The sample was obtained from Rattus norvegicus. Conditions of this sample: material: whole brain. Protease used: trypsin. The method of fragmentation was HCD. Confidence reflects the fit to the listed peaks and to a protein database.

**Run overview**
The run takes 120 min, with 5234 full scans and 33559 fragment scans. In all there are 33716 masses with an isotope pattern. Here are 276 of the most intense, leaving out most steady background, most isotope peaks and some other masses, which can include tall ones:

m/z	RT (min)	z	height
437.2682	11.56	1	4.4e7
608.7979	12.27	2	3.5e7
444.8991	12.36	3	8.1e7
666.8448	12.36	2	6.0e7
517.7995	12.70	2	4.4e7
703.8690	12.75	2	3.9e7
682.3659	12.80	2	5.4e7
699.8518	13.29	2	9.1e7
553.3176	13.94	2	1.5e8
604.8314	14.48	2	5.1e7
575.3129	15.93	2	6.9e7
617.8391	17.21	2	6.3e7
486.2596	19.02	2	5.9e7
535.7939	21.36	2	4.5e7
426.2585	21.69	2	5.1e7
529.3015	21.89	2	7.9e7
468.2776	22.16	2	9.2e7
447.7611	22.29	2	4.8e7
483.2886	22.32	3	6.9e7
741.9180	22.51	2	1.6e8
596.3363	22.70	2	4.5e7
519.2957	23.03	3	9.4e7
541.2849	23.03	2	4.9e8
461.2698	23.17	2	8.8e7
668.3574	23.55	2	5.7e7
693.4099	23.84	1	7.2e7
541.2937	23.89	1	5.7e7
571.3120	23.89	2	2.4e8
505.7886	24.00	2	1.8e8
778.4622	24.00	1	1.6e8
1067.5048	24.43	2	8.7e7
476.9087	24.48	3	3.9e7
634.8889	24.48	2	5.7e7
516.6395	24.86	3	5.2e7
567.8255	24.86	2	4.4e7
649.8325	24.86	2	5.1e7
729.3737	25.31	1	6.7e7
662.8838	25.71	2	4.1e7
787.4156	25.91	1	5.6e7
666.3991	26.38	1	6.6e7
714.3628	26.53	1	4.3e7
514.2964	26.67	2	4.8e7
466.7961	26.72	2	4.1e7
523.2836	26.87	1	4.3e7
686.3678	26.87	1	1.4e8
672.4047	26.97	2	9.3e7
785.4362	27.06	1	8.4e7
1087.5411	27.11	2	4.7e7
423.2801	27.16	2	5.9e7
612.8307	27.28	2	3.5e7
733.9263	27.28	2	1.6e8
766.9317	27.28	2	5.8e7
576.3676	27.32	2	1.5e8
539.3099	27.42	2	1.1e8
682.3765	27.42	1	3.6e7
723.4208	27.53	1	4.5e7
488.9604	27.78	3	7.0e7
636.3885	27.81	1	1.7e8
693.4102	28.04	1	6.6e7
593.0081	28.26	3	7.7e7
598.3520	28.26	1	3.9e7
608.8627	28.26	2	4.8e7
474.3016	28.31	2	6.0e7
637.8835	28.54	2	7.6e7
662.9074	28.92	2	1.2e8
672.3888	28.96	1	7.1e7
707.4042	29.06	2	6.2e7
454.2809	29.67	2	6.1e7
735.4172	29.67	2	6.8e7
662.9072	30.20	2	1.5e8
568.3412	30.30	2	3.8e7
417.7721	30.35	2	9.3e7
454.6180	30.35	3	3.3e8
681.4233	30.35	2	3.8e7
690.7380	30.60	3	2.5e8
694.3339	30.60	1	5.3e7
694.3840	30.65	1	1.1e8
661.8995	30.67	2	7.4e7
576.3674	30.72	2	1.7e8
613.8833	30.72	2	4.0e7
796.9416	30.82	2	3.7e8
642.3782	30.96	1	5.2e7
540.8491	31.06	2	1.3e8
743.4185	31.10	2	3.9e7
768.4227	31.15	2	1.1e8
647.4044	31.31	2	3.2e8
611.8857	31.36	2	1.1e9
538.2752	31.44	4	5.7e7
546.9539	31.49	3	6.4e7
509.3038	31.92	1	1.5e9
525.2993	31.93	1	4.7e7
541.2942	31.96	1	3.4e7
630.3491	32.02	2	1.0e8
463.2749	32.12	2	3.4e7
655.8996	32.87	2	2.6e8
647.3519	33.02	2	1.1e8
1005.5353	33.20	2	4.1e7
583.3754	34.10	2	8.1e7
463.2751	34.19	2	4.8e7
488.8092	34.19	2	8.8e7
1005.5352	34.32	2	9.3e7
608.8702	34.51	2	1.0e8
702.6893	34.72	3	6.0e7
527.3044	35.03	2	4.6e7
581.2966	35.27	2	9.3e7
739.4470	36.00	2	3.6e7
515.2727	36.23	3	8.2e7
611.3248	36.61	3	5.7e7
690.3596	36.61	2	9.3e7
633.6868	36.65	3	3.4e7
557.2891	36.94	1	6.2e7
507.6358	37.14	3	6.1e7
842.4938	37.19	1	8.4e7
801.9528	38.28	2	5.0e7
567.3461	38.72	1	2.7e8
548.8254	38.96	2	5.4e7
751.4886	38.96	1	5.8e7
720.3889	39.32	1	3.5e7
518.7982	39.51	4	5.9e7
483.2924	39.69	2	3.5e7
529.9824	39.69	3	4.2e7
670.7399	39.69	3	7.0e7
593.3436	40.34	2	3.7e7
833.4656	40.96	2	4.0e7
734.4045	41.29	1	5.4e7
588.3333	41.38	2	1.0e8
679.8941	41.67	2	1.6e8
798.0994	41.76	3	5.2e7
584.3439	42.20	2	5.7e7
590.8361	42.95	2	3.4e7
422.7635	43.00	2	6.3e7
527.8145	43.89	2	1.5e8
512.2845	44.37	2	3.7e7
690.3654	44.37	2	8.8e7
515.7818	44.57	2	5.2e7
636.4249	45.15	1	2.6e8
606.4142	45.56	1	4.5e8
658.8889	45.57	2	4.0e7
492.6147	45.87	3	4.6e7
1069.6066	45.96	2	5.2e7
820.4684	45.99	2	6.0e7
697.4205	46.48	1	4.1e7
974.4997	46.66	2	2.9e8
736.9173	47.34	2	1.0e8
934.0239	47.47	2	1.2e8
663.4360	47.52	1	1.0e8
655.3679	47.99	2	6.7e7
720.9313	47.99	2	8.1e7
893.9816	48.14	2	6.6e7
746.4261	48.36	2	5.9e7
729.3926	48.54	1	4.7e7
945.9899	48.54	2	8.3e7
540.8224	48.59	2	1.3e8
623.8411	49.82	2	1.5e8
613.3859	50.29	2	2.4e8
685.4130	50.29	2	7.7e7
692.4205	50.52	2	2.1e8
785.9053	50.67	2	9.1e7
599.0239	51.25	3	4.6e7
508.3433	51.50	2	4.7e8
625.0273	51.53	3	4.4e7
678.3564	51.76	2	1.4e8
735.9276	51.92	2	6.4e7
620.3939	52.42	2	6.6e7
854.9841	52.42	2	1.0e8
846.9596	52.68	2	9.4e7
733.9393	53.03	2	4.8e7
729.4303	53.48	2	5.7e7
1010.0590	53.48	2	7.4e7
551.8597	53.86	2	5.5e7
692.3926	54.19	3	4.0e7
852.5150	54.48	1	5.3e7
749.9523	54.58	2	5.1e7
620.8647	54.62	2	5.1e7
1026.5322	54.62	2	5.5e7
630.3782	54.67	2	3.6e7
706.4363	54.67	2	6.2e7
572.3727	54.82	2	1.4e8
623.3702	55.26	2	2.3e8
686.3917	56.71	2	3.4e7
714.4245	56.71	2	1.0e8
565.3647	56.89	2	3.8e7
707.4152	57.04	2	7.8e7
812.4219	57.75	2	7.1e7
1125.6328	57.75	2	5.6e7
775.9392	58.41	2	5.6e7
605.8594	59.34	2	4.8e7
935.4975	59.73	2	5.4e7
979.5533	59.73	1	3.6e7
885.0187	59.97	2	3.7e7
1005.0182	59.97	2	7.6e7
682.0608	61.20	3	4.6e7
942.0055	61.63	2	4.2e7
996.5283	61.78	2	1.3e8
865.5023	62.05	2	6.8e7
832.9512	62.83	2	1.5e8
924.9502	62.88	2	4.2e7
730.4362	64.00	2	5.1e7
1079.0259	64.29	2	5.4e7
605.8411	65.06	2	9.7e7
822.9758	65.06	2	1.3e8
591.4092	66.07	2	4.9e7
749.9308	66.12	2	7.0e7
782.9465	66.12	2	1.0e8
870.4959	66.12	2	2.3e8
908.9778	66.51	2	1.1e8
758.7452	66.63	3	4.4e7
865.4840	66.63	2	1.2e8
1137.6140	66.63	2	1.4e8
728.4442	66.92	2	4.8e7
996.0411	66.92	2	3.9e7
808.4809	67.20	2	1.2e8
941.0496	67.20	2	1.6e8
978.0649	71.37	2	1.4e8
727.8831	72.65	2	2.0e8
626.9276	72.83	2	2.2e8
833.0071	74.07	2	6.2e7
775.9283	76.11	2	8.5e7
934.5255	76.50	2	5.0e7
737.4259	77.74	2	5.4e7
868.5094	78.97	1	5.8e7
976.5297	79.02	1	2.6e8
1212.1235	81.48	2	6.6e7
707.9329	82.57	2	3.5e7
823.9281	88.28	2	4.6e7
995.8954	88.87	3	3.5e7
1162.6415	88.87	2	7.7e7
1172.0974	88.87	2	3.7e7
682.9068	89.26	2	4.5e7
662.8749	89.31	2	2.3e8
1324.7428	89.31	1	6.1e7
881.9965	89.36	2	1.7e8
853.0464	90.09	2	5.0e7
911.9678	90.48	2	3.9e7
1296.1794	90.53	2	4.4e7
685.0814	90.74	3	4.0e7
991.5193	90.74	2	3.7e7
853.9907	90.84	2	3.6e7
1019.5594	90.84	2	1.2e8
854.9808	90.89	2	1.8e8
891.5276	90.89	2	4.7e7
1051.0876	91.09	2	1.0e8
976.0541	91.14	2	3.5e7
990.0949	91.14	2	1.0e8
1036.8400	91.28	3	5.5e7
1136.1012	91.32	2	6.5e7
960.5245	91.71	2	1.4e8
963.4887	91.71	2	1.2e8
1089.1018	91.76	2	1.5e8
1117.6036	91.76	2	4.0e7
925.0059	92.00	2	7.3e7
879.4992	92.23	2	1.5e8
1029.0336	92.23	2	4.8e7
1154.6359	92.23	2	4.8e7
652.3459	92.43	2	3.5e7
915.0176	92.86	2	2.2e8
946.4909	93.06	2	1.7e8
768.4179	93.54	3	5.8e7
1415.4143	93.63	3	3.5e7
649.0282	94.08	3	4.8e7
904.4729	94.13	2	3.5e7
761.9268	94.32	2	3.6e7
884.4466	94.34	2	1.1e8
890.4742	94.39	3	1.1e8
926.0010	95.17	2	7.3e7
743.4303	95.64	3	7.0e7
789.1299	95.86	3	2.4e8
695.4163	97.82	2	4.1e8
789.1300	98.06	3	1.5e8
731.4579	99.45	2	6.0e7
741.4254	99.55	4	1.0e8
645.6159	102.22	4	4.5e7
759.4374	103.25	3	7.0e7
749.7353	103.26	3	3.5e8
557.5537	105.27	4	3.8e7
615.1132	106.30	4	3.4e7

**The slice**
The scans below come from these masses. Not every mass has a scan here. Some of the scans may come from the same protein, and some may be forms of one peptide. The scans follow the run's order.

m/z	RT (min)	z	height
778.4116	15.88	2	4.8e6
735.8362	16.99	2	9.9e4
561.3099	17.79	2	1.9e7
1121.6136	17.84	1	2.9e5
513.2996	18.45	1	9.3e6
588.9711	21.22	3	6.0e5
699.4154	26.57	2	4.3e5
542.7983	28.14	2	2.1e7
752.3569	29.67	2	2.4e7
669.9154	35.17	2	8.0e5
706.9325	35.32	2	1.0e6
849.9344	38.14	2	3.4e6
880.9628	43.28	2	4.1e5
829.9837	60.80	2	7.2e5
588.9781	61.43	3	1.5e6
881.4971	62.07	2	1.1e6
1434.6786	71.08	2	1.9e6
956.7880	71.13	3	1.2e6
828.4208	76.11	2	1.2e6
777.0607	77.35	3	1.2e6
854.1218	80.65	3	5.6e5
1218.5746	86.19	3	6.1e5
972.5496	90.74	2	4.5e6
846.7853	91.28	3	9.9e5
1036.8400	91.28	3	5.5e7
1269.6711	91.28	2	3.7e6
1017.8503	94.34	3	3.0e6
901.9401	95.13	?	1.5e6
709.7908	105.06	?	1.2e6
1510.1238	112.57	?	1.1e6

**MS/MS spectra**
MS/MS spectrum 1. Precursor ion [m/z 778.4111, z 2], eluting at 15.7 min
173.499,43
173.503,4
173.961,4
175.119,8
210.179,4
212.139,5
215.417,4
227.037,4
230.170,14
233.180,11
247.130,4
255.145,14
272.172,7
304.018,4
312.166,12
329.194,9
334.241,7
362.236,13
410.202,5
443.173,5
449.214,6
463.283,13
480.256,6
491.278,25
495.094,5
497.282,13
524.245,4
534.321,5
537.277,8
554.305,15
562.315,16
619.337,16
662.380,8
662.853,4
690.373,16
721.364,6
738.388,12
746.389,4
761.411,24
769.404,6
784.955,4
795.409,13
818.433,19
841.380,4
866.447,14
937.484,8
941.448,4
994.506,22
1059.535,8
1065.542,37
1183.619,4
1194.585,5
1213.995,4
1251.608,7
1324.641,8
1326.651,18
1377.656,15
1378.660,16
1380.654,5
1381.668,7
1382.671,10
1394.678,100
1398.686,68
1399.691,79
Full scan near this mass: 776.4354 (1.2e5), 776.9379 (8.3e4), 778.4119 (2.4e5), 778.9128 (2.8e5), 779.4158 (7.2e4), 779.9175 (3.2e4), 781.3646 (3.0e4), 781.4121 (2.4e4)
Peak identities: 175.12: y1 | 272.17: y2 | 329.19: y3 | 497.28: y5 | 554.31: y6 | 738.39: y8 | 795.41: y9 | 866.45: y10 | 937.48: y11 | 994.51: y12 | 1065.54: y13 | 1194.59: y14 | 362.24: b1 | 491.28: b2 | 562.32: b3 | 619.34: b4 | 690.37: b5 | 761.41: b6 | 818.43: b7 | 1059.54: b10 | 255.15: y2-NH3 | 312.17: y3-NH3 | 480.26: y5-NH3 | 537.28: y6-NH3 | 721.36: y8-NH3 | 334.24: a1 | 463.28: a2 | 534.32: a3 | 662.38: a5 | 769.40: precursor-H2O 2+ | 410.20: int. PSGPA
Ranked matches:
#1 [TMTpro]-GEAGAAGPSGPAGPR 0.99
Source protein: Collagen alpha-2(I) chain (Col1a2, P02466)

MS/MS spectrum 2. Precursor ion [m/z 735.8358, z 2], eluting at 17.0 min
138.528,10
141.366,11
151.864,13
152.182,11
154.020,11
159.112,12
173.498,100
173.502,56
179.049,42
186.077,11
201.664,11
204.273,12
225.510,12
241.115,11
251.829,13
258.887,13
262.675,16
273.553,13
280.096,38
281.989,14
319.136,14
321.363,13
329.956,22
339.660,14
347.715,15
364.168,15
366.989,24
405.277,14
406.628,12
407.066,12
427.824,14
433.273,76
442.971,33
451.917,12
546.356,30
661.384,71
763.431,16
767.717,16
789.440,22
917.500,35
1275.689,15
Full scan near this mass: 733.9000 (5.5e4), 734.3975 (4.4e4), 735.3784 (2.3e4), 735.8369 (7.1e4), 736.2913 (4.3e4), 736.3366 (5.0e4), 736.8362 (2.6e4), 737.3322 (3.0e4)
Peak identities: 179.05: y1 | 280.10: y2 | 433.27: b1 | 546.36: b2 | 661.38: b3 | 789.44: b4 | 917.50: b5 | 405.28: a1
Ranked matches:
#1 [TMTpro]-QIDQQNC[Carbamidomethyl]TC[Carbamidomethyl] 0.99
Source protein: Kelch-like ECH-associated protein 1 (Keap1, P57790)

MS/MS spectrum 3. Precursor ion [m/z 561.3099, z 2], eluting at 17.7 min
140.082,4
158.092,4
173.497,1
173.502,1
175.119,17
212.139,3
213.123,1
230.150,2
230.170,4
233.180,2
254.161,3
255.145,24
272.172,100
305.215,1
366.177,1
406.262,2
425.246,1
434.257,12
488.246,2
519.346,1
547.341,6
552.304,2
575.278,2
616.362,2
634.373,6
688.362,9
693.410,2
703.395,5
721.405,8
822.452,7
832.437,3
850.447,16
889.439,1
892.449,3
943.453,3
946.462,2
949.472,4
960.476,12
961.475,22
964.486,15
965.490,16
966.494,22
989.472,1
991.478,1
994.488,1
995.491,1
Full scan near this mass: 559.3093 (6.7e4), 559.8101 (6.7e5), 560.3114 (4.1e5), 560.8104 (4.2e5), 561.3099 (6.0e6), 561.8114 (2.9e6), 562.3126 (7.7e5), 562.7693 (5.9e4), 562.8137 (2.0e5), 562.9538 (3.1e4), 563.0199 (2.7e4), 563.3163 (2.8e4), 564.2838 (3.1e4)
Peak identities: 175.12: y1 | 272.17: y2 | 488.25: y4 | 575.28: y5 | 688.36: y6 | 434.26: b1 | 547.34: b2 | 634.37: b3 | 721.41: b4 | 850.45: b5 | 158.09: y1-NH3 | 254.16: y2-H2O | 255.15: y2-NH3 | 616.36: b3-H2O | 703.40: b4-H2O | 832.44: b5-H2O | 406.26: a1 | 519.35: a2 | 693.41: a4 | 822.45: a5 | 552.30: precursor-H2O 2+ | 305.22: whole tag
Ranked matches:
#1 [TMTpro]-ELSSEPR 0.99
Source protein: Microtubule-associated protein 1A (Map1a, P34926)

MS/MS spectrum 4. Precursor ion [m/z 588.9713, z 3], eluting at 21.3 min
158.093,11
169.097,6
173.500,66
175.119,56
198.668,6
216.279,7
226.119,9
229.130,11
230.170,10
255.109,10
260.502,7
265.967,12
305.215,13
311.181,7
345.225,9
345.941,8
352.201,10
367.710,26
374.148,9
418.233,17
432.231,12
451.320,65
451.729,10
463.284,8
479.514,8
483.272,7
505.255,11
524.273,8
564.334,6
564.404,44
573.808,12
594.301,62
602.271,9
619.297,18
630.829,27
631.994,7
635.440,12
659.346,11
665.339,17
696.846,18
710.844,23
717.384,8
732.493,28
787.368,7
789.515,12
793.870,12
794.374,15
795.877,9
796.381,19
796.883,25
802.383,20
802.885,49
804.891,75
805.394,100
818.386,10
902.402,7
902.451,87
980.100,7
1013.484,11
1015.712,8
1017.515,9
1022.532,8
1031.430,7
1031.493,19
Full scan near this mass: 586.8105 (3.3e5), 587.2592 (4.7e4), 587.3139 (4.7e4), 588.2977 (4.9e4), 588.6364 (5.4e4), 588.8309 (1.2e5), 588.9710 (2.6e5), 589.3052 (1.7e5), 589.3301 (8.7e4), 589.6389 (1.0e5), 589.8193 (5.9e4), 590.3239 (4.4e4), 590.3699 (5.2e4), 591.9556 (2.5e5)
Peak identities: 175.12: y1 | 345.23: y3 | 505.26: y4 | 619.30: y5 | 805.39: y7 | 902.45: y8 | 451.73: y8 2+ | 1031.49: y9 | 594.30: y10 2+ | 463.28: b2 | 367.71: b4 2+ | 432.23: b5 2+ | 524.27: b7 2+ | 573.81: b8 2+ | 630.83: b9 2+ | 710.84: b10 2+ | 158.09: y1-NH3 | 229.13: y2-NH3 | 602.27: y5-NH3 | 1013.48: y9-H2O | 717.38: b4-NH3 | 374.15: int. VNC[Carbamidomethyl] | 305.22: whole tag
Ranked matches:
#1 [TMTpro]-GTDREPSVNC[Carbamidomethyl]VAR 0.99
Source protein: BTB/POZ domain-containing protein 8 (Btbd8, D4A0X3)

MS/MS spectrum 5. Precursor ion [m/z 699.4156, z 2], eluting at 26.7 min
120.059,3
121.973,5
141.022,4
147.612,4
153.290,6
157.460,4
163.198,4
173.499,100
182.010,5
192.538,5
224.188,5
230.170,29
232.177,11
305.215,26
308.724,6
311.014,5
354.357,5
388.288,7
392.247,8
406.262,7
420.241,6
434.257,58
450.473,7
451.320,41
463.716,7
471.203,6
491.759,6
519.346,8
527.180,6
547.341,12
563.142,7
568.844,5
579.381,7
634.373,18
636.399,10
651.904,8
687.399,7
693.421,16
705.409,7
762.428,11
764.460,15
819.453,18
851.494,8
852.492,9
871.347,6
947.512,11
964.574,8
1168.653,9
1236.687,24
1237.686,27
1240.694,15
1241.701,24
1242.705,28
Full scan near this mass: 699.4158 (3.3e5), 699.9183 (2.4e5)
Peak identities: 451.32: y1 | 579.38: y2 | 636.40: y3 | 693.42: y4 | 764.46: y5 | 851.49: y6 | 964.57: y7 | 434.26: b1 | 547.34: b2 | 634.37: b3 | 705.41: b4 | 762.43: b5 | 819.45: b6 | 947.51: b7 | 687.40: b4-H2O | 406.26: a1 | 519.35: a2 | 305.22: whole tag
Ranked matches:
#1 [TMTpro]-ELSAGGQK[TMTpro] 0.99
Source protein: Membrane associated guanylate kinase, WW and PDZ domain containing 2 (Magi2, A0A8I6AQ06)

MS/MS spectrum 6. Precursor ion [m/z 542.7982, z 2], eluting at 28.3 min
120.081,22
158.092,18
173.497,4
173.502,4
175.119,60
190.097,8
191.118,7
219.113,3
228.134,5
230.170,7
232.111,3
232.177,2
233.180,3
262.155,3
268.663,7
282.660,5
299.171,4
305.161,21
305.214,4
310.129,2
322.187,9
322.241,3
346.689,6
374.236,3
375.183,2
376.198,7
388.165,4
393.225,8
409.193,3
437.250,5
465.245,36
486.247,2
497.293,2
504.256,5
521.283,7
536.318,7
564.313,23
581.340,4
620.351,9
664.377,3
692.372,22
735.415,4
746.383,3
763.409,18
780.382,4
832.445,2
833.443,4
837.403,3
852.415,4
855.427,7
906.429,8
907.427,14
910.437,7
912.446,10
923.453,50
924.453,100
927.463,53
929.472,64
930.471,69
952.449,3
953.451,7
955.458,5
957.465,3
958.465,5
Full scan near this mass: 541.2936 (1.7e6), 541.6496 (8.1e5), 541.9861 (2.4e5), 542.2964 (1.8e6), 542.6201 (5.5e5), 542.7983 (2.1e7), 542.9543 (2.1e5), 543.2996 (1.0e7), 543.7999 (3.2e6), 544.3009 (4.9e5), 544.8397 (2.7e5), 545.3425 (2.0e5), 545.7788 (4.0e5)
Peak identities: 175.12: y1 | 322.19: y2 | 393.23: y3 | 521.28: y4 | 564.31: b3 | 692.37: b4 | 763.41: b5 | 158.09: y1-NH3 | 305.16: y2-NH3 | 376.20: y3-NH3 | 504.26: y4-NH3 | 746.38: b5-NH3 | 536.32: a3 | 664.38: a4 | 735.42: a5 | 120.08: immonium F | 305.21: whole tag
Ranked matches:
#1 [TMTpro]-MAGQAFR 0.90
Source protein: 10 kDa heat shock protein, mitochondrial (Hspe1, P26772)

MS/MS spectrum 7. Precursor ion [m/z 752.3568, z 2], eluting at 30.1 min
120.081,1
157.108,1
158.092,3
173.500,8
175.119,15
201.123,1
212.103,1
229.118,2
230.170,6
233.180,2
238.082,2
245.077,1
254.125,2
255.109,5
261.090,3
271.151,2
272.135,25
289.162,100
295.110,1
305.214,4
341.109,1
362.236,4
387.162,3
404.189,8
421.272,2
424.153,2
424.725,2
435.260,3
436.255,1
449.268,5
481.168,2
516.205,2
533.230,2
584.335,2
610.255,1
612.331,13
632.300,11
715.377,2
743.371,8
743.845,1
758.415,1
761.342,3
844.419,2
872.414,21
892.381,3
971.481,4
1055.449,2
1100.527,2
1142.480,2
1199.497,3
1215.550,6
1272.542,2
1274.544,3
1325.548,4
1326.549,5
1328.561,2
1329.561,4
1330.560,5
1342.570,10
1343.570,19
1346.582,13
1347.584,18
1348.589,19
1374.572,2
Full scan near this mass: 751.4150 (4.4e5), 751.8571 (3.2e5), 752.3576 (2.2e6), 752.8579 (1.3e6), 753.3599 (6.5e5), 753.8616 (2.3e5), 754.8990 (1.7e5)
Peak identities: 175.12: y1 | 289.16: y2 | 404.19: y3 | 533.23: y4 | 632.30: y5 | 761.34: y6 | 892.38: y7 | 1055.45: y8 | 1142.48: y9 | 362.24: b1 | 449.27: b2 | 612.33: b3 | 743.37: b4 | 872.41: b5 | 971.48: b6 | 1100.53: b7 | 1215.55: b8 | 157.11: y1-H2O | 158.09: y1-NH3 | 271.15: y2-H2O | 272.14: y2-NH3 | 387.16: y3-NH3 | 516.21: y4-NH3 | 421.27: a2 | 584.34: a3 | 715.38: a4 | 844.42: a5 | 743.85: precursor-NH3 2+ | 201.12: int. EV-CO | 229.12: int. EV | 245.08: int. ED | 261.09: int. ME | 295.11: int. YM | 424.15: int. YME | 305.21: whole tag
Ranked matches:
#1 [TMTpro]-GSYMEVEDNR 0.99
Source protein: Aquaporin-4 (Aqp4, P47863)

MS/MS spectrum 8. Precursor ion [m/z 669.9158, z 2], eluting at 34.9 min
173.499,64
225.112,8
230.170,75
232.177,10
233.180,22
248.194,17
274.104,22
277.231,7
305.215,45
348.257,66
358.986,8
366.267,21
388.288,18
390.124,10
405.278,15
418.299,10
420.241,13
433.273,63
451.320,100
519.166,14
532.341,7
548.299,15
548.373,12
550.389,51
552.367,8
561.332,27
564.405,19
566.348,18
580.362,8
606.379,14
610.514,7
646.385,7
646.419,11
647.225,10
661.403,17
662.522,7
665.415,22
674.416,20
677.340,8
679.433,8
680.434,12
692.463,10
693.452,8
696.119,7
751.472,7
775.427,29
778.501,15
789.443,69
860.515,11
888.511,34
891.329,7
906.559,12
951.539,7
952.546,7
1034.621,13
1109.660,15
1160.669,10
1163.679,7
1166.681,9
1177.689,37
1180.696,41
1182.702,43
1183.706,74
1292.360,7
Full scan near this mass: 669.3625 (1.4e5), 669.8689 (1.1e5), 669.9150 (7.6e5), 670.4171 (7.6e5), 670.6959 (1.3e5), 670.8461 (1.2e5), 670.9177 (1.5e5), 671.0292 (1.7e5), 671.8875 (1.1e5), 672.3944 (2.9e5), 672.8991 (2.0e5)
Peak identities: 451.32: y1 | 564.41: y2 | 679.43: y3 | 778.50: y4 | 906.56: y5 | 433.27: b2 | 561.33: b3 | 775.43: b5 | 888.51: b6 | 348.26: a1 | 405.28: a2 | 860.52: a6 | 661.40: precursor-NH3 2+ | 305.22: whole tag
Ranked matches:
#1 [TMTpro]-AGQVDLK[TMTpro] 0.90
Source protein: RCG64294 (rCG_64294, A6KBW3)

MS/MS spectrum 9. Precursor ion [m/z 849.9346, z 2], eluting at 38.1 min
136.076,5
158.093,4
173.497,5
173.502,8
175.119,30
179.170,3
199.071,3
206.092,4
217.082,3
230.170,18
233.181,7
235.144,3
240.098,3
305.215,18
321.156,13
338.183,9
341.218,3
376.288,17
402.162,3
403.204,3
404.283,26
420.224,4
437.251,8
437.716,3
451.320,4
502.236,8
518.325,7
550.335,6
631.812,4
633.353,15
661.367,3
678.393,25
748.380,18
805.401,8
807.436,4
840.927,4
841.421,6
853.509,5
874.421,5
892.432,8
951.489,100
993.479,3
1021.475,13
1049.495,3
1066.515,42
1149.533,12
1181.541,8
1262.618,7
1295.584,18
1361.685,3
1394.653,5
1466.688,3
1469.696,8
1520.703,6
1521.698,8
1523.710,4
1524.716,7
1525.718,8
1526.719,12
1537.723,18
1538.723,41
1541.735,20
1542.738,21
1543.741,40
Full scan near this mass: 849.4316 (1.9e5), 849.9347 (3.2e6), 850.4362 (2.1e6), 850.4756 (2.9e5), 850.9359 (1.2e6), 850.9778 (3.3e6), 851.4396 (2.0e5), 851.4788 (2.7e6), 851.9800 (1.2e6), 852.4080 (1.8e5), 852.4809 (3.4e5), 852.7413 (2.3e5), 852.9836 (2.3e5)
Peak identities: 175.12: y1 | 338.18: y2 | 437.25: y3 | 550.34: y4 | 678.39: y5 | 807.44: y6 | 951.49: y8 | 1066.52: y9 | 1181.54: y10 | 1295.58: y11 | 404.28: b1 | 518.33: b2 | 633.35: b3 | 748.38: b4 | 805.40: b5 | 892.43: b6 | 1021.48: b7 | 1149.53: b8 | 1262.62: b9 | 1361.69: b10 | 158.09: y1-NH3 | 321.16: y2-NH3 | 420.22: y3-NH3 | 661.37: y5-NH3 | 1049.50: y9-NH3 | 874.42: b6-H2O | 376.29: a1 | 993.48: a7 | 840.93: precursor-H2O 2+ | 841.42: precursor-NH3 2+ | 199.07: int. SE-H2O | 217.08: int. SE | 341.22: int. QLV | 402.16: int. GSEQ | 136.08: immonium Y | 305.22: whole tag
Ranked matches:
#1 [TMTpro]-VNDDGSEQLVYR 0.99
Source protein: Copine-7 (Cpne7, H1UBN0)

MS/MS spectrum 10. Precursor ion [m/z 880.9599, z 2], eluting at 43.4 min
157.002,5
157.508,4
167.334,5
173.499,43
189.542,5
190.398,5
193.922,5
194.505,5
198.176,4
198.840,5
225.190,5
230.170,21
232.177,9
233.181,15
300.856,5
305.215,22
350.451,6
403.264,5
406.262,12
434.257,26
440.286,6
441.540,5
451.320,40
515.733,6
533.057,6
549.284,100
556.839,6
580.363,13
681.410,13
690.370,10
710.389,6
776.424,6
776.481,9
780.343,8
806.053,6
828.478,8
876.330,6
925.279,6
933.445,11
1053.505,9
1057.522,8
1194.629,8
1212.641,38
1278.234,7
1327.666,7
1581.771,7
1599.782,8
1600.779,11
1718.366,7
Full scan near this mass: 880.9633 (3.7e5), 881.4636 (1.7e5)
Peak identities: 451.32: y1 | 580.36: y2 | 681.41: y3 | 828.48: y4 | 1212.64: y8 | 1327.67: y9 | 434.26: b1 | 549.28: b2 | 933.45: b6 | 1194.63: y8-H2O | 406.26: a1 | 305.22: whole tag
Ranked matches:
#1 [TMTpro]-EDPGTEFTEK[TMTpro] 0.98
Source protein: Cytochrome P450 (Cyp2s1, D4A820)

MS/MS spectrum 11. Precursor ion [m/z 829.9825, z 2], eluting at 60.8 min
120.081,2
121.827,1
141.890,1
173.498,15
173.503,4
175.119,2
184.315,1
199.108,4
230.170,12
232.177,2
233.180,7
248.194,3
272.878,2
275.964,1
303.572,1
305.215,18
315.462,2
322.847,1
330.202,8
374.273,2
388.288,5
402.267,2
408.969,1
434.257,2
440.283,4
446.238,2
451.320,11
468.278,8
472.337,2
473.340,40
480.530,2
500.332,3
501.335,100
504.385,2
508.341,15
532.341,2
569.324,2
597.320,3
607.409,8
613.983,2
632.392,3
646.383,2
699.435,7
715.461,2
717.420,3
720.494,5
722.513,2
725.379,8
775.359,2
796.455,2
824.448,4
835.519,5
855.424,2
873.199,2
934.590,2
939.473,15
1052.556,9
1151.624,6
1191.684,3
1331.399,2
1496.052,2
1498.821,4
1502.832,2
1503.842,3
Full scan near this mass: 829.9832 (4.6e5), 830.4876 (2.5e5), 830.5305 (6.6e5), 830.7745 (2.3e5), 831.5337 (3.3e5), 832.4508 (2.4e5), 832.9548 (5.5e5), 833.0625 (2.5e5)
Peak identities: 451.32: y1 | 508.34: y2 | 607.41: y3 | 720.49: y4 | 835.52: y5 | 934.59: y6 | 1191.68: y8 | 468.28: b1 | 597.32: b2 | 725.38: b3 | 824.45: b4 | 939.47: b5 | 1052.56: b6 | 1151.62: b7 | 440.28: a1 | 569.32: a2 | 796.46: a4 | 305.22: whole tag
Ranked matches:
#1 [TMTpro]-YEQVDLVGK[TMTpro] 0.99
Source protein: RNA helicase (Ddx50, D3ZG48)

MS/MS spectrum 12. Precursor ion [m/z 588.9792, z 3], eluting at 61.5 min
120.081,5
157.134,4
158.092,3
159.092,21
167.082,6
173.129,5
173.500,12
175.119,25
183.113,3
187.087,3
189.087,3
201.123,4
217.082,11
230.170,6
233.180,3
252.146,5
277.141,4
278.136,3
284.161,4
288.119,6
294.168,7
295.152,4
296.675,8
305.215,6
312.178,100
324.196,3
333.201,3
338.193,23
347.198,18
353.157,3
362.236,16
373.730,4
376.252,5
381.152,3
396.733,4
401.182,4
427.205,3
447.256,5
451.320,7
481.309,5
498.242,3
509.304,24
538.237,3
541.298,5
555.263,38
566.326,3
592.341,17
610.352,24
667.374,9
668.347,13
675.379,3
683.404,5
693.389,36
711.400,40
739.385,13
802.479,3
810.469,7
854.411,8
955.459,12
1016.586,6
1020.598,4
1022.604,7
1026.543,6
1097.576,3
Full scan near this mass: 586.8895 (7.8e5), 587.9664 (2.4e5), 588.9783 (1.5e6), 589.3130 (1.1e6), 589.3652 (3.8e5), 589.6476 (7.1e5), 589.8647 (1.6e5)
Peak identities: 175.12: y1 | 312.18: y2 | 427.21: y3 | 498.24: y4 | 555.26: y5 | 278.14: y5 2+ | 668.35: y6 | 739.39: y7 | 854.41: y8 | 955.46: y9 | 362.24: b1 | 509.30: b2 | 610.35: b3 | 711.40: b4 | 810.47: b5 | 1026.54: b7 | 1097.58: b8 | 158.09: y1-NH3 | 294.17: y2-H2O | 295.15: y2-NH3 | 538.24: y5-NH3 | 592.34: b3-H2O | 693.39: b4-H2O | 481.31: a2 | 683.40: a4 | 173.13: int. TV-CO | 183.11: int. TV-H2O | 189.09: int. TD-CO | 201.12: int. TV | 217.08: int. TD | 288.12: int. TDA | 381.15: int. GADH | 120.08: immonium F | 305.22: whole tag
Ranked matches:
#1 [TMTpro]-GFTTVTDAIGADHR 0.99
Source protein: Dihydroorotate dehydrogenase (quinone), mitochondrial (Dhodh, Q63707)

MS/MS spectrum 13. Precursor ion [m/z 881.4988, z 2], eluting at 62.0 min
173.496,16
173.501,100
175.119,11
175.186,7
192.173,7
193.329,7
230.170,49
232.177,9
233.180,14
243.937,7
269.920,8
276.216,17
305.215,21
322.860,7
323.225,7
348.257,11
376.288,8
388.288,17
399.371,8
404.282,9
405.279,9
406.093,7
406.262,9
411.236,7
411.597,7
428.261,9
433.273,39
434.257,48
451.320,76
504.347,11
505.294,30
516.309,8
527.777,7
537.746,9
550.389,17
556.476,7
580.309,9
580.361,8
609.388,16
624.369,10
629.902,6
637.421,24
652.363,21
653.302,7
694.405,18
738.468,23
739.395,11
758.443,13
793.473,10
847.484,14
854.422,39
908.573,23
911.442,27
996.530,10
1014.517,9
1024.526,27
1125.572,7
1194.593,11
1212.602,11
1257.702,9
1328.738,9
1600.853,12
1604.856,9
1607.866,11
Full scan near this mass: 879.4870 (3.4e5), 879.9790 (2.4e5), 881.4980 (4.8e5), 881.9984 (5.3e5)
Peak identities: 451.32: y1 | 550.39: y2 | 637.42: y3 | 738.47: y4 | 908.57: y6 | 1257.70: y9 | 1328.74: y10 | 434.26: b1 | 505.29: b2 | 652.36: b3 | 739.40: b4 | 854.42: b5 | 911.44: b6 | 1024.53: b7 | 1125.57: b8 | 1212.60: b9 | 1194.59: b9-H2O | 406.26: a1 | 624.37: a3 | 996.53: a7 | 305.22: whole tag
Ranked matches:
#1 [TMTpro]-EAFSDGITSVK[TMTpro] 0.99
Source protein: Asparagine synthetase [glutamine-hydrolyzing] (Asns, P49088)

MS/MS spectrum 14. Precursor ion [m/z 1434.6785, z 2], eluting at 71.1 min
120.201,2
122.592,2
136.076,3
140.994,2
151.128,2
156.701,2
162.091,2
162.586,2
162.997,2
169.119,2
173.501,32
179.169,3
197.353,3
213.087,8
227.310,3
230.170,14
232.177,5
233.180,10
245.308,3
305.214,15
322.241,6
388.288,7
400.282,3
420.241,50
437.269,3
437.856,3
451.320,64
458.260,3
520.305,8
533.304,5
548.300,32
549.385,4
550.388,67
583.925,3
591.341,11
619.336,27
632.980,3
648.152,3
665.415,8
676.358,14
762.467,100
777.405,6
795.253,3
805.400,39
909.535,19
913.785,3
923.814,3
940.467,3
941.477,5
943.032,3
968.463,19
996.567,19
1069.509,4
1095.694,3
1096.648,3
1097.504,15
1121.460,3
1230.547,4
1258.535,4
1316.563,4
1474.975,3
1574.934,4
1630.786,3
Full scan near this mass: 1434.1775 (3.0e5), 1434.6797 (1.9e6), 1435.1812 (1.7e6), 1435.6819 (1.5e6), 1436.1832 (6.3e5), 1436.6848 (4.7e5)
Peak identities: 451.32: y1 | 550.39: y2 | 665.42: y3 | 762.47: y4 | 909.54: y5 | 996.57: y6 | 420.24: b1 | 548.30: b2 | 619.34: b3 | 676.36: b4 | 805.40: b5 | 968.46: b6 | 1097.50: b7 | 520.31: a2 | 591.34: a3 | 777.41: a5 | 940.47: a6 | 1069.51: a7 | 213.09: int. PD | 136.08: immonium Y | 305.21: whole tag
Ranked matches:
#1 [TMTpro]-DQAGEYEC[Carbamidomethyl]SAENDVSFPDVK[TMTpro] 0.99
Source protein: Neuronal growth regulator 1 (Negr1, Q9Z0J8)

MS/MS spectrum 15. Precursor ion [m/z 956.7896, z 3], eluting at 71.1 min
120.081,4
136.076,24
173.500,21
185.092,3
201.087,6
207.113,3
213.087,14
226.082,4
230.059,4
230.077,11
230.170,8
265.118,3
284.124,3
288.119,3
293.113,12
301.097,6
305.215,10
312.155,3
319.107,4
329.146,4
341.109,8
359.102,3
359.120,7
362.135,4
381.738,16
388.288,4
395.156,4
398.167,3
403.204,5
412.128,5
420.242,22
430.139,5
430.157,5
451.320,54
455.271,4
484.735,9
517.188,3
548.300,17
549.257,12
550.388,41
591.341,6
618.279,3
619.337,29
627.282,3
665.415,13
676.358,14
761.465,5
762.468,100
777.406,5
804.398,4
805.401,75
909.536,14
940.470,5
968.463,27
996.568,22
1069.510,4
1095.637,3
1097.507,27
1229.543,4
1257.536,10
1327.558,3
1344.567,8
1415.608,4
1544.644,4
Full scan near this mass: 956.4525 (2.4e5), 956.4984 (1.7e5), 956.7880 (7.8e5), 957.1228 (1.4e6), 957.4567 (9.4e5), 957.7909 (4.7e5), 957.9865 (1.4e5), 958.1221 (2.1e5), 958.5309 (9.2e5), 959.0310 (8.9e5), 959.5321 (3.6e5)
The same neutral mass as scan 14, at another charge and at about the same time. Shared peaks include scan 14's b6, b7, y1, y2, y3, y4, y5 and y6.
Peak identities: 451.32: y1 | 550.39: y2 | 665.42: y3 | 762.47: y4 | 381.74: y4 2+ | 909.54: y5 | 455.27: y5 2+ | 996.57: y6 | 1095.64: y7 | 420.24: b1 | 548.30: b2 | 619.34: b3 | 676.36: b4 | 805.40: b5 | 968.46: b6 | 1097.51: b7 | 1257.54: b8 | 1344.57: b9 | 1415.61: b10 | 1544.64: b11 | 591.34: a3 | 777.41: a5 | 940.47: a6 | 1069.51: a7 | 1229.54: a8 | 185.09: int. PD-CO | 201.09: int. AE | 213.09: int. PD | 230.08: int. ND | 265.12: int. EY-CO | 288.12: int. SAE | 293.11: int. EY | 301.10: int. C[Carbamidomethyl]SA-H2O | 312.16: int. PDV | 319.11: int. C[Carbamidomethyl]SA | 329.15: int. NDV | 341.11: int. END-H2O | 359.12: int. END | 430.16: int. AEND | 120.08: immonium F | 136.08: immonium Y | 305.22: whole tag
Ranked matches:
#1 [TMTpro]-DQAGEYEC[Carbamidomethyl]SAENDVSFPDVK[TMTpro] 0.99
Source protein: Neuronal growth regulator 1 (Negr1, Q9Z0J8)

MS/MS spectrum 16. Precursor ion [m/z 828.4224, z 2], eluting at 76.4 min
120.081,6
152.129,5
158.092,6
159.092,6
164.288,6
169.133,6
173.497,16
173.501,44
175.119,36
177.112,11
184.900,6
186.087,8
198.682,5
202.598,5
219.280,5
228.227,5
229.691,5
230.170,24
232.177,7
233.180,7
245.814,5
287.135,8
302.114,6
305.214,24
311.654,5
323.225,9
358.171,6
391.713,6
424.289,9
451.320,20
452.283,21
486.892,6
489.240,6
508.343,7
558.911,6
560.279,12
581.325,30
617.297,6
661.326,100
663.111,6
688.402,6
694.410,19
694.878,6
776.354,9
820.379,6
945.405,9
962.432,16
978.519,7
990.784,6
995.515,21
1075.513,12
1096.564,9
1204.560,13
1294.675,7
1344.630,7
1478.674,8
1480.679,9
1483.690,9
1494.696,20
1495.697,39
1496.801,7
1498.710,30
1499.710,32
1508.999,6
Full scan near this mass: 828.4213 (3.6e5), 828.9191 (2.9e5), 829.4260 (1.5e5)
Peak identities: 175.12: y1 | 489.24: y4 | 560.28: y5 | 661.33: y6 | 776.35: y7 | 962.43: y8 | 1075.51: y9 | 1204.56: y10 | 452.28: b1 | 581.33: b2 | 694.41: b3 | 995.52: b5 | 1096.56: b6 | 158.09: y1-NH3 | 287.14: y2-NH3 | 945.41: y8-NH3 | 424.29: a1 | 186.09: int. GQ | 302.11: int. WD | 358.17: int. TAGQ | 120.08: immonium F | 159.09: immonium W | 305.21: whole tag
Ranked matches:
#1 [TMTpro]-FEIWDTAGQER 0.99
Source protein: small monomeric GTPase (Rab5b, F7F3T1)

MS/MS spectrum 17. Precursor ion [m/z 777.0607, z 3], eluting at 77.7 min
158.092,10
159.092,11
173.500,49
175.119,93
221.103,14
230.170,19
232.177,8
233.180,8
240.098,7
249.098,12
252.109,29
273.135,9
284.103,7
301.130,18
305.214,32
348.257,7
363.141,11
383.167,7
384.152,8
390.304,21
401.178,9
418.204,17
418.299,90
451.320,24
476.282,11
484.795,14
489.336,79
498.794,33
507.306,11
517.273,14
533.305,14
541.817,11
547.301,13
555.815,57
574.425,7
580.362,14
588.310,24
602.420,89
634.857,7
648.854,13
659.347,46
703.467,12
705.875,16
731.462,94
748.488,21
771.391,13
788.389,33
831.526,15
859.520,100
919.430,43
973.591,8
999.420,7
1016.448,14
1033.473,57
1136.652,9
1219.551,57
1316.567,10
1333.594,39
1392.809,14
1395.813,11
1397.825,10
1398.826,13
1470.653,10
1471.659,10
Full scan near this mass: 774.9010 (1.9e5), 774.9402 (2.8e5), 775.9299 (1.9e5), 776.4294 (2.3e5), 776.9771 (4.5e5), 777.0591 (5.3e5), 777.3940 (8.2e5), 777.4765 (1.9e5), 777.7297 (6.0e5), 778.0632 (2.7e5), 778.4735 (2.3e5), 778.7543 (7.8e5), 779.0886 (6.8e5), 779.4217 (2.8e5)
Peak identities: 175.12: y1 | 418.20: y3 | 517.27: y4 | 588.31: y5 | 659.35: y6 | 788.39: y7 | 919.43: y8 | 1033.47: y9 | 1219.55: y10 | 1333.59: y11 | 1470.65: y12 | 418.30: b1 | 489.34: b2 | 602.42: b3 | 731.46: b4 | 859.52: b5 | 498.79: b6 2+ | 555.82: b7 2+ | 648.85: b8 2+ | 705.88: b9 2+ | 771.39: b10 2+ | 158.09: y1-NH3 | 401.18: y3-NH3 | 1016.45: y9-NH3 | 1316.57: y11-NH3 | 547.30: b7-NH3 2+ | 390.30: a1 | 574.43: a3 | 703.47: a4 | 831.53: a5 | 252.11: int. HN | 273.14: int. NW-CO | 301.13: int. NW | 159.09: immonium W | 305.21: whole tag | 1471.66: y12 13C
Ranked matches:
#1 [TMTpro]-LALEQHNWNMEAAVQDR 0.99
Source protein: FAS-associated factor 2 (rCG_24095, A6KAX8)

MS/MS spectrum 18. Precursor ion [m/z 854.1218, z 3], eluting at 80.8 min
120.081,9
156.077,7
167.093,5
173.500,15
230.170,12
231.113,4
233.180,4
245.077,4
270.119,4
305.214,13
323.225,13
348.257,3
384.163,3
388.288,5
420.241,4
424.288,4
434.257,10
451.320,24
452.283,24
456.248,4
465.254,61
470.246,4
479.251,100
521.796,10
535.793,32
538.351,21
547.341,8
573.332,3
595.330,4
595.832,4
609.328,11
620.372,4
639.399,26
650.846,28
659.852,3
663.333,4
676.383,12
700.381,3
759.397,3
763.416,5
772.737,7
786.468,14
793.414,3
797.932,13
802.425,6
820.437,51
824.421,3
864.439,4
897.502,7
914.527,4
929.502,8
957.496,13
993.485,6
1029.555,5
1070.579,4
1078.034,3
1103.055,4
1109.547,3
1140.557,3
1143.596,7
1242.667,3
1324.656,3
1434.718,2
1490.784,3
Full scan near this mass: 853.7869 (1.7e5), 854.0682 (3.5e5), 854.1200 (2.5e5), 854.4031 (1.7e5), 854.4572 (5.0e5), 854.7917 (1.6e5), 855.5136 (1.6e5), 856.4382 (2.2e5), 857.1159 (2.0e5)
Peak identities: 451.32: y1 | 538.35: y2 | 639.40: y3 | 786.47: y4 | 914.53: y5 | 1029.56: y6 | 1143.60: y7 | 1242.67: y8 | 1490.78: y10 | 434.26: b1 | 547.34: b2 | 676.38: b3 | 763.42: b4 | 820.44: b5 | 957.50: b6 | 479.25: b6 2+ | 1070.58: b7 | 535.79: b7 2+ | 609.33: b8 2+ | 659.85: b9 2+ | 897.50: y5-NH3 | 470.25: b6-H2O 2+ | 650.85: b9-H2O 2+ | 700.38: b10-H2O 2+ | 929.50: a6 | 120.08: immonium F | 305.21: whole tag
Ranked matches:
#1 [TMTpro]-EIESGHIFTVNDQFTSK[TMTpro] 0.99
Source protein: Cullin-3 (Cul3, B5DF89)

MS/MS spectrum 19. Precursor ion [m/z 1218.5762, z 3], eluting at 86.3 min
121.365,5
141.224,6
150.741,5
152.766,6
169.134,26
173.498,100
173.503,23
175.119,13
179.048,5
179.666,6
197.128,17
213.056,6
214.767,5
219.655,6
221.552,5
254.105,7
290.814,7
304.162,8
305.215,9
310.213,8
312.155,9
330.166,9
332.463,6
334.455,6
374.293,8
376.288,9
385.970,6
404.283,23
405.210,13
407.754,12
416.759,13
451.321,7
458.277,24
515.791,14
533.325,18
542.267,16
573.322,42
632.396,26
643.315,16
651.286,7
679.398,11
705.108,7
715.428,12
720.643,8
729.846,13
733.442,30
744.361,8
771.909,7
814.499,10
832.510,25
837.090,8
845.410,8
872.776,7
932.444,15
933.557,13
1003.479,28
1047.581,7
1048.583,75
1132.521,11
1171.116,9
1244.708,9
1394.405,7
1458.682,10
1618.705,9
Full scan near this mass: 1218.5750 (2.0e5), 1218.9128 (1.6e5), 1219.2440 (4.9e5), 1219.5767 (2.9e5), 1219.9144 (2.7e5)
Peak identities: 175.12: y1 | 304.16: y2 | 405.21: y3 | 542.27: y4 | 643.32: y5 | 744.36: y6 | 845.41: y7 | 932.44: y8 | 1003.48: y9 | 1132.52: y10 | 1458.68: y13 | 729.85: y13 2+ | 1618.71: y14 | 404.28: b1 | 533.33: b2 | 632.40: b3 | 733.44: b4 | 832.51: b5 | 933.56: b6 | 1048.58: b7 | 1244.71: b9 | 715.43: b4-H2O | 814.50: b5-H2O | 376.29: a1 | 169.13: int. PV-CO | 197.13: int. PV | 310.21: int. PVL | 312.16: int. DPV | 330.17: int. EVT | 305.22: whole tag
Ranked matches:
#1 [TMTpro]-VEVTVTDPVLESMSEDC[Carbamidomethyl]PTQEASTTTHTER 0.99
Source protein: Ankyrin 2 (Ank2, A0A0G2KAS9)

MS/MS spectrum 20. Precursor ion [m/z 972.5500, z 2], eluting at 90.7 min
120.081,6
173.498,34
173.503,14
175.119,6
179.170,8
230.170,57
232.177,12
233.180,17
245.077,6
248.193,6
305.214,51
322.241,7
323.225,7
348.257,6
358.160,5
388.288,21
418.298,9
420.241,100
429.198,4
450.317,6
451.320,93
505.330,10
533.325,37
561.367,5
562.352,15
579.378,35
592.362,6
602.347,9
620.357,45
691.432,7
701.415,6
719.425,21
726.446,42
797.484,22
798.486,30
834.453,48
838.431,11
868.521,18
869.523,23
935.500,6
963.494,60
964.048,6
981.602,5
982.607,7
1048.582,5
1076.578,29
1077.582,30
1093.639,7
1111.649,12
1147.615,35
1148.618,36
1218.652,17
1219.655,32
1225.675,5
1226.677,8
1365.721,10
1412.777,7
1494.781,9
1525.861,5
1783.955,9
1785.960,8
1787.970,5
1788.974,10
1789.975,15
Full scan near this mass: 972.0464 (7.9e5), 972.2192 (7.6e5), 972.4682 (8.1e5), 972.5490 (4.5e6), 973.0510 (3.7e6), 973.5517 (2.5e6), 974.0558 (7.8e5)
Peak identities: 451.32: y1 | 579.38: y2 | 726.45: y3 | 797.48: y4 | 868.52: y5 | 981.60: y6 | 1225.68: y8 | 420.24: b1 | 533.33: b2 | 620.36: b3 | 719.43: b4 | 834.45: b5 | 963.49: b6 | 1076.58: b7 | 1147.62: b8 | 1218.65: b9 | 1365.72: b10 | 561.37: y2-H2O | 562.35: y2-NH3 | 602.35: b3-H2O | 701.42: b4-H2O | 505.33: a2 | 592.36: a3 | 691.43: a4 | 935.50: a6 | 1048.58: a7 | 245.08: int. DE | 358.16: int. DEL | 429.20: int. DELA | 120.08: immonium F | 305.21: whole tag | 1077.58: b7 13C | 1148.62: b8 13C
Ranked matches:
#1 [TMTpro]-DLSVDELAAFQK[TMTpro] 0.99
Source protein: Large ribosomal subunit protein uL11m (Mrpl11, Q5XIE3)

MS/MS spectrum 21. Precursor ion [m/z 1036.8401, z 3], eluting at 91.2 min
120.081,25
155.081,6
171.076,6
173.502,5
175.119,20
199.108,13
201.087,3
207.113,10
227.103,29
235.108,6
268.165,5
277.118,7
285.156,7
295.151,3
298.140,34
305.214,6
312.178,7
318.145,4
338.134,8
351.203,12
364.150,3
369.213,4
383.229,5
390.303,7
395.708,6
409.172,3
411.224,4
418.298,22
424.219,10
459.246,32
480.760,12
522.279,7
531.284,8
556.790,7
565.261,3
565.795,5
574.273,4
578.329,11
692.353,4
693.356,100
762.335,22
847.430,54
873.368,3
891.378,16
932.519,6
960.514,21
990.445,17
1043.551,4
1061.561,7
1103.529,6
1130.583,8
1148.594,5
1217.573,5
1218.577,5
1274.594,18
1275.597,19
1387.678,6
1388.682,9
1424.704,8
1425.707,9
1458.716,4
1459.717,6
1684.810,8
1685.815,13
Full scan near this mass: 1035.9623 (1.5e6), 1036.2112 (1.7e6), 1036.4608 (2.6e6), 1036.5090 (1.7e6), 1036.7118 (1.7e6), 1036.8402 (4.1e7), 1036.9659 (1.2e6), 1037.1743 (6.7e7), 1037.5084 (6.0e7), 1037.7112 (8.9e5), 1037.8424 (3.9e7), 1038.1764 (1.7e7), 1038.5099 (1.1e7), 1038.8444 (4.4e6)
Peak identities: 175.12: y1 | 312.18: y2 | 459.25: y3 | 574.27: y4 | 762.34: y6 | 891.38: y7 | 990.45: y8 | 1103.53: y9 | 1217.57: y10 | 1274.59: y11 | 1387.68: y12 | 1458.72: y13 | 1684.81: y15 | 418.30: b1 | 578.33: b2 | 693.36: b3 | 847.43: b5 | 960.51: b6 | 1061.56: b7 | 1148.59: b8 | 1424.70: b10 | 295.15: y2-NH3 | 873.37: y7-H2O | 1043.55: b7-H2O | 1130.58: b8-H2O | 390.30: a1 | 932.52: a6 | 155.08: int. PG | 199.11: int. EP-CO | 201.09: int. EA | 207.11: int. SF-CO | 227.10: int. EP | 235.11: int. SF | 268.17: int. PGL | 277.12: int. FE | 285.16: int. LGN | 298.14: int. PEA | 364.15: int. SFE | 369.21: int. PGLT | 411.22: int. PEAL | 120.08: immonium F | 305.21: whole tag | 1218.58: y10 13C | 1275.60: y11 13C | 1388.68: y12 13C | 1425.71: b10 13C | 1459.72: y13 13C | 1685.82: y15 13C
Ranked matches:
#1 [TMTpro]-IC[Carbamidomethyl]DPGLTSFEPEALGNLVEGMDFHR 0.99
Source protein: Calcium/calmodulin-dependent protein kinase type II subunit beta (Camk2b, P08413)

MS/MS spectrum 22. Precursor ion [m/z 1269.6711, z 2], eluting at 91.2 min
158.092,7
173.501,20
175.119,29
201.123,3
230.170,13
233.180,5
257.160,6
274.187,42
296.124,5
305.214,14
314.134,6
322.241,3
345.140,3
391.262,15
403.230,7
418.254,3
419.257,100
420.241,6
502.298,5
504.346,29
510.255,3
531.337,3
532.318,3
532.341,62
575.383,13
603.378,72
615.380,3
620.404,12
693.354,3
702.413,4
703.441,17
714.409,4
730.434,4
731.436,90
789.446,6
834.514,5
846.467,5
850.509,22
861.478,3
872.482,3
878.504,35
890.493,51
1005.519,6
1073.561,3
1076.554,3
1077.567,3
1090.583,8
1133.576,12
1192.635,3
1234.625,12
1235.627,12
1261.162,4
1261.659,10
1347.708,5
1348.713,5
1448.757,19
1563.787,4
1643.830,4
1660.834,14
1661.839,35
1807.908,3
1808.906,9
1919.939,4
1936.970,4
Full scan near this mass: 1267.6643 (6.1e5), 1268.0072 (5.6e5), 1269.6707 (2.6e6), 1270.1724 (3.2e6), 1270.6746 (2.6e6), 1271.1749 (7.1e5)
Peak identities: 175.12: y1 | 274.19: y2 | 403.23: y3 | 502.30: y4 | 615.38: y5 | 702.41: y6 | 789.45: y7 | 890.49: y8 | 1005.52: y9 | 1076.55: y10 | 1133.58: y11 | 1234.63: y12 | 1347.71: y13 | 1448.76: y14 | 1563.79: y15 | 1660.83: y16 | 1807.91: y17 | 419.26: b1 | 532.34: b2 | 603.38: b3 | 731.44: b4 | 878.50: b5 | 1090.58: b7 | 158.09: y1-NH3 | 257.16: y2-NH3 | 872.48: y8-H2O | 714.41: b4-NH3 | 861.48: b5-NH3 | 1073.56: b7-NH3 | 391.26: a1 | 504.35: a2 | 575.38: a3 | 703.44: a4 | 850.51: a5 | 1261.16: precursor-NH3 2+ | 201.12: int. SL | 296.12: int. PDT-H2O | 314.13: int. PDT | 345.14: int. TGAD | 305.21: whole tag | 1077.57: y10 13C | 1235.63: y12 13C | 1261.66: precursor-NH3 2+ 13C | 1348.71: y13 13C
Ranked matches:
#1 [TMTpro]-NLAQFPDTITGADTSSLVEVR 0.99
Source protein: receptor protein-tyrosine kinase (Epha4, D3ZZK3)

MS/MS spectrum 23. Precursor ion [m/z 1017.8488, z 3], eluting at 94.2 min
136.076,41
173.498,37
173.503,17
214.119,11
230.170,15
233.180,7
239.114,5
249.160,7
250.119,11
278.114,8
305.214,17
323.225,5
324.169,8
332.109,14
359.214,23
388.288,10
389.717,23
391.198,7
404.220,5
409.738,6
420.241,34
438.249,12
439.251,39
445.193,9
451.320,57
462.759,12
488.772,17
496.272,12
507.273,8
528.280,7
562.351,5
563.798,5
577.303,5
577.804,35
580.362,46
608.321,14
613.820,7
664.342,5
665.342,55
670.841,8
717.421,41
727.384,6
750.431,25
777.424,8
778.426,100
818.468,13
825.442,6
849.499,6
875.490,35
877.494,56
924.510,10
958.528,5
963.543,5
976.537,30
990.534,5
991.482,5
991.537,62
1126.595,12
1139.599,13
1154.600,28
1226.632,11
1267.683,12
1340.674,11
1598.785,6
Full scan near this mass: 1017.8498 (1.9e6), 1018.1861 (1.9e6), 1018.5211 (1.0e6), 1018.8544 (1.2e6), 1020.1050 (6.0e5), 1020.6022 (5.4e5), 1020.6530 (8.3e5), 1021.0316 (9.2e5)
Peak identities: 451.32: y1 | 580.36: y2 | 717.42: y3 | 359.21: y3 2+ | 818.47: y4 | 409.74: y4 2+ | 875.49: y5 | 438.25: y5 2+ | 976.54: y6 | 488.77: y6 2+ | 1139.60: y7 | 1226.63: y8 | 613.82: y8 2+ | 1340.67: y9 | 670.84: y9 2+ | 727.38: y10 2+ | 420.24: b1 | 507.27: b2 | 608.32: b3 | 665.34: b4 | 778.43: b5 | 877.49: b6 | 991.54: b7 | 1154.60: b8 | 1267.68: b9 | 1598.79: b12 | 562.35: y2-H2O | 958.53: y6-H2O | 750.43: a5 | 849.50: a6 | 963.54: a7 | 214.12: int. VN | 239.11: int. TH | 250.12: int. NY-CO | 278.11: int. NY | 332.11: int. TDD | 391.20: int. NYL | 445.19: int. LTDD | 136.08: immonium Y | 305.21: whole tag
Ranked matches:
#1 [TMTpro]-DSTGLVNYLTDDLNSYTGTHEK[TMTpro] 0.99
Source protein: Ankyrin 2 (Ank2, A0A0G2KAS9)

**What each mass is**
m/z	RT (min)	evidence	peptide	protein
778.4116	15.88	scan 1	[TMTpro]-GEAGAAGPSGPAGPR	Col1a2
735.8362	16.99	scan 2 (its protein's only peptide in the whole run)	[TMTpro]-QIDQQNC[Carbamidomethyl]TC[Carbamidomethyl]	Keap1 (rests on one peptide)
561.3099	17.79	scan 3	[TMTpro]-ELSSEPR	Map1a
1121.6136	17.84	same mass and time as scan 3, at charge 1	[TMTpro]-ELSSEPR	Map1a
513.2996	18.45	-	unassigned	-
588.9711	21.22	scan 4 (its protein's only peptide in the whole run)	[TMTpro]-GTDREPSVNC[Carbamidomethyl]VAR	Btbd8 (rests on one peptide)
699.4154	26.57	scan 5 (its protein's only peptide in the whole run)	[TMTpro]-ELSAGGQK[TMTpro]	Magi2 (rests on one peptide)
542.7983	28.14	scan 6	[TMTpro]-MAGQAFR	Hspe1
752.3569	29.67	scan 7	[TMTpro]-GSYMEVEDNR	Aqp4
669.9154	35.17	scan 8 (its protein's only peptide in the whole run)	[TMTpro]-AGQVDLK[TMTpro]	RCG64294 (A6KBW3) (rests on one peptide)
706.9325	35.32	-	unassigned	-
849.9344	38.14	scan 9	[TMTpro]-VNDDGSEQLVYR	Cpne7
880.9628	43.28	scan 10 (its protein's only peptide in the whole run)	[TMTpro]-EDPGTEFTEK[TMTpro]	Cyp2s1 (rests on one peptide)
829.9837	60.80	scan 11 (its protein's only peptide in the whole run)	[TMTpro]-YEQVDLVGK[TMTpro]	Ddx50 (rests on one peptide)
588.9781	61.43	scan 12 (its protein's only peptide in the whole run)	[TMTpro]-GFTTVTDAIGADHR	Dhodh (rests on one peptide)
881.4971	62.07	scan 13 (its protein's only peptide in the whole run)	[TMTpro]-EAFSDGITSVK[TMTpro]	Asns (rests on one peptide)
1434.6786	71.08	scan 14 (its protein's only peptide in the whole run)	[TMTpro]-DQAGEYEC[Carbamidomethyl]SAENDVSFPDVK[TMTpro]	Negr1 (rests on one peptide)
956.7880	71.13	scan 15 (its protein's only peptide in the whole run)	[TMTpro]-DQAGEYEC[Carbamidomethyl]SAENDVSFPDVK[TMTpro]	Negr1 (rests on one peptide)
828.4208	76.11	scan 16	[TMTpro]-FEIWDTAGQER	Rab5b
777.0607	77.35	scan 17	[TMTpro]-LALEQHNWNMEAAVQDR	FAS-associated factor 2 (A6KAX8)
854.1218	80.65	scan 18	[TMTpro]-EIESGHIFTVNDQFTSK[TMTpro]	Cul3
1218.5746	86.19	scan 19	[TMTpro]-VEVTVTDPVLESMSEDC[Carbamidomethyl]PTQEASTTTHTER	Ank2
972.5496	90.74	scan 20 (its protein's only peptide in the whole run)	[TMTpro]-DLSVDELAAFQK[TMTpro]	Mrpl11 (rests on one peptide)
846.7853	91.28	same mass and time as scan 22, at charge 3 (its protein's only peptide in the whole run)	[TMTpro]-NLAQFPDTITGADTSSLVEVR	Epha4 (rests on one peptide)
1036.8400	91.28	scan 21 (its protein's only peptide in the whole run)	[TMTpro]-IC[Carbamidomethyl]DPGLTSFEPEALGNLVEGMDFHR	Camk2b (rests on one peptide)
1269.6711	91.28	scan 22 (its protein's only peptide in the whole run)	[TMTpro]-NLAQFPDTITGADTSSLVEVR	Epha4 (rests on one peptide)
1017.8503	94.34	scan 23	[TMTpro]-DSTGLVNYLTDDLNSYTGTHEK[TMTpro]	Ank2
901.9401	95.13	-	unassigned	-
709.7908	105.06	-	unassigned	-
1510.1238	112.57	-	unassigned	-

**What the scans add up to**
- Scans 19 and 23: 2 peptides of Ankyrin 2 (Ank2, A0A0G2KAS9). These scans cover residues 1646-1667 and 2885-2914 of its 4013 residues.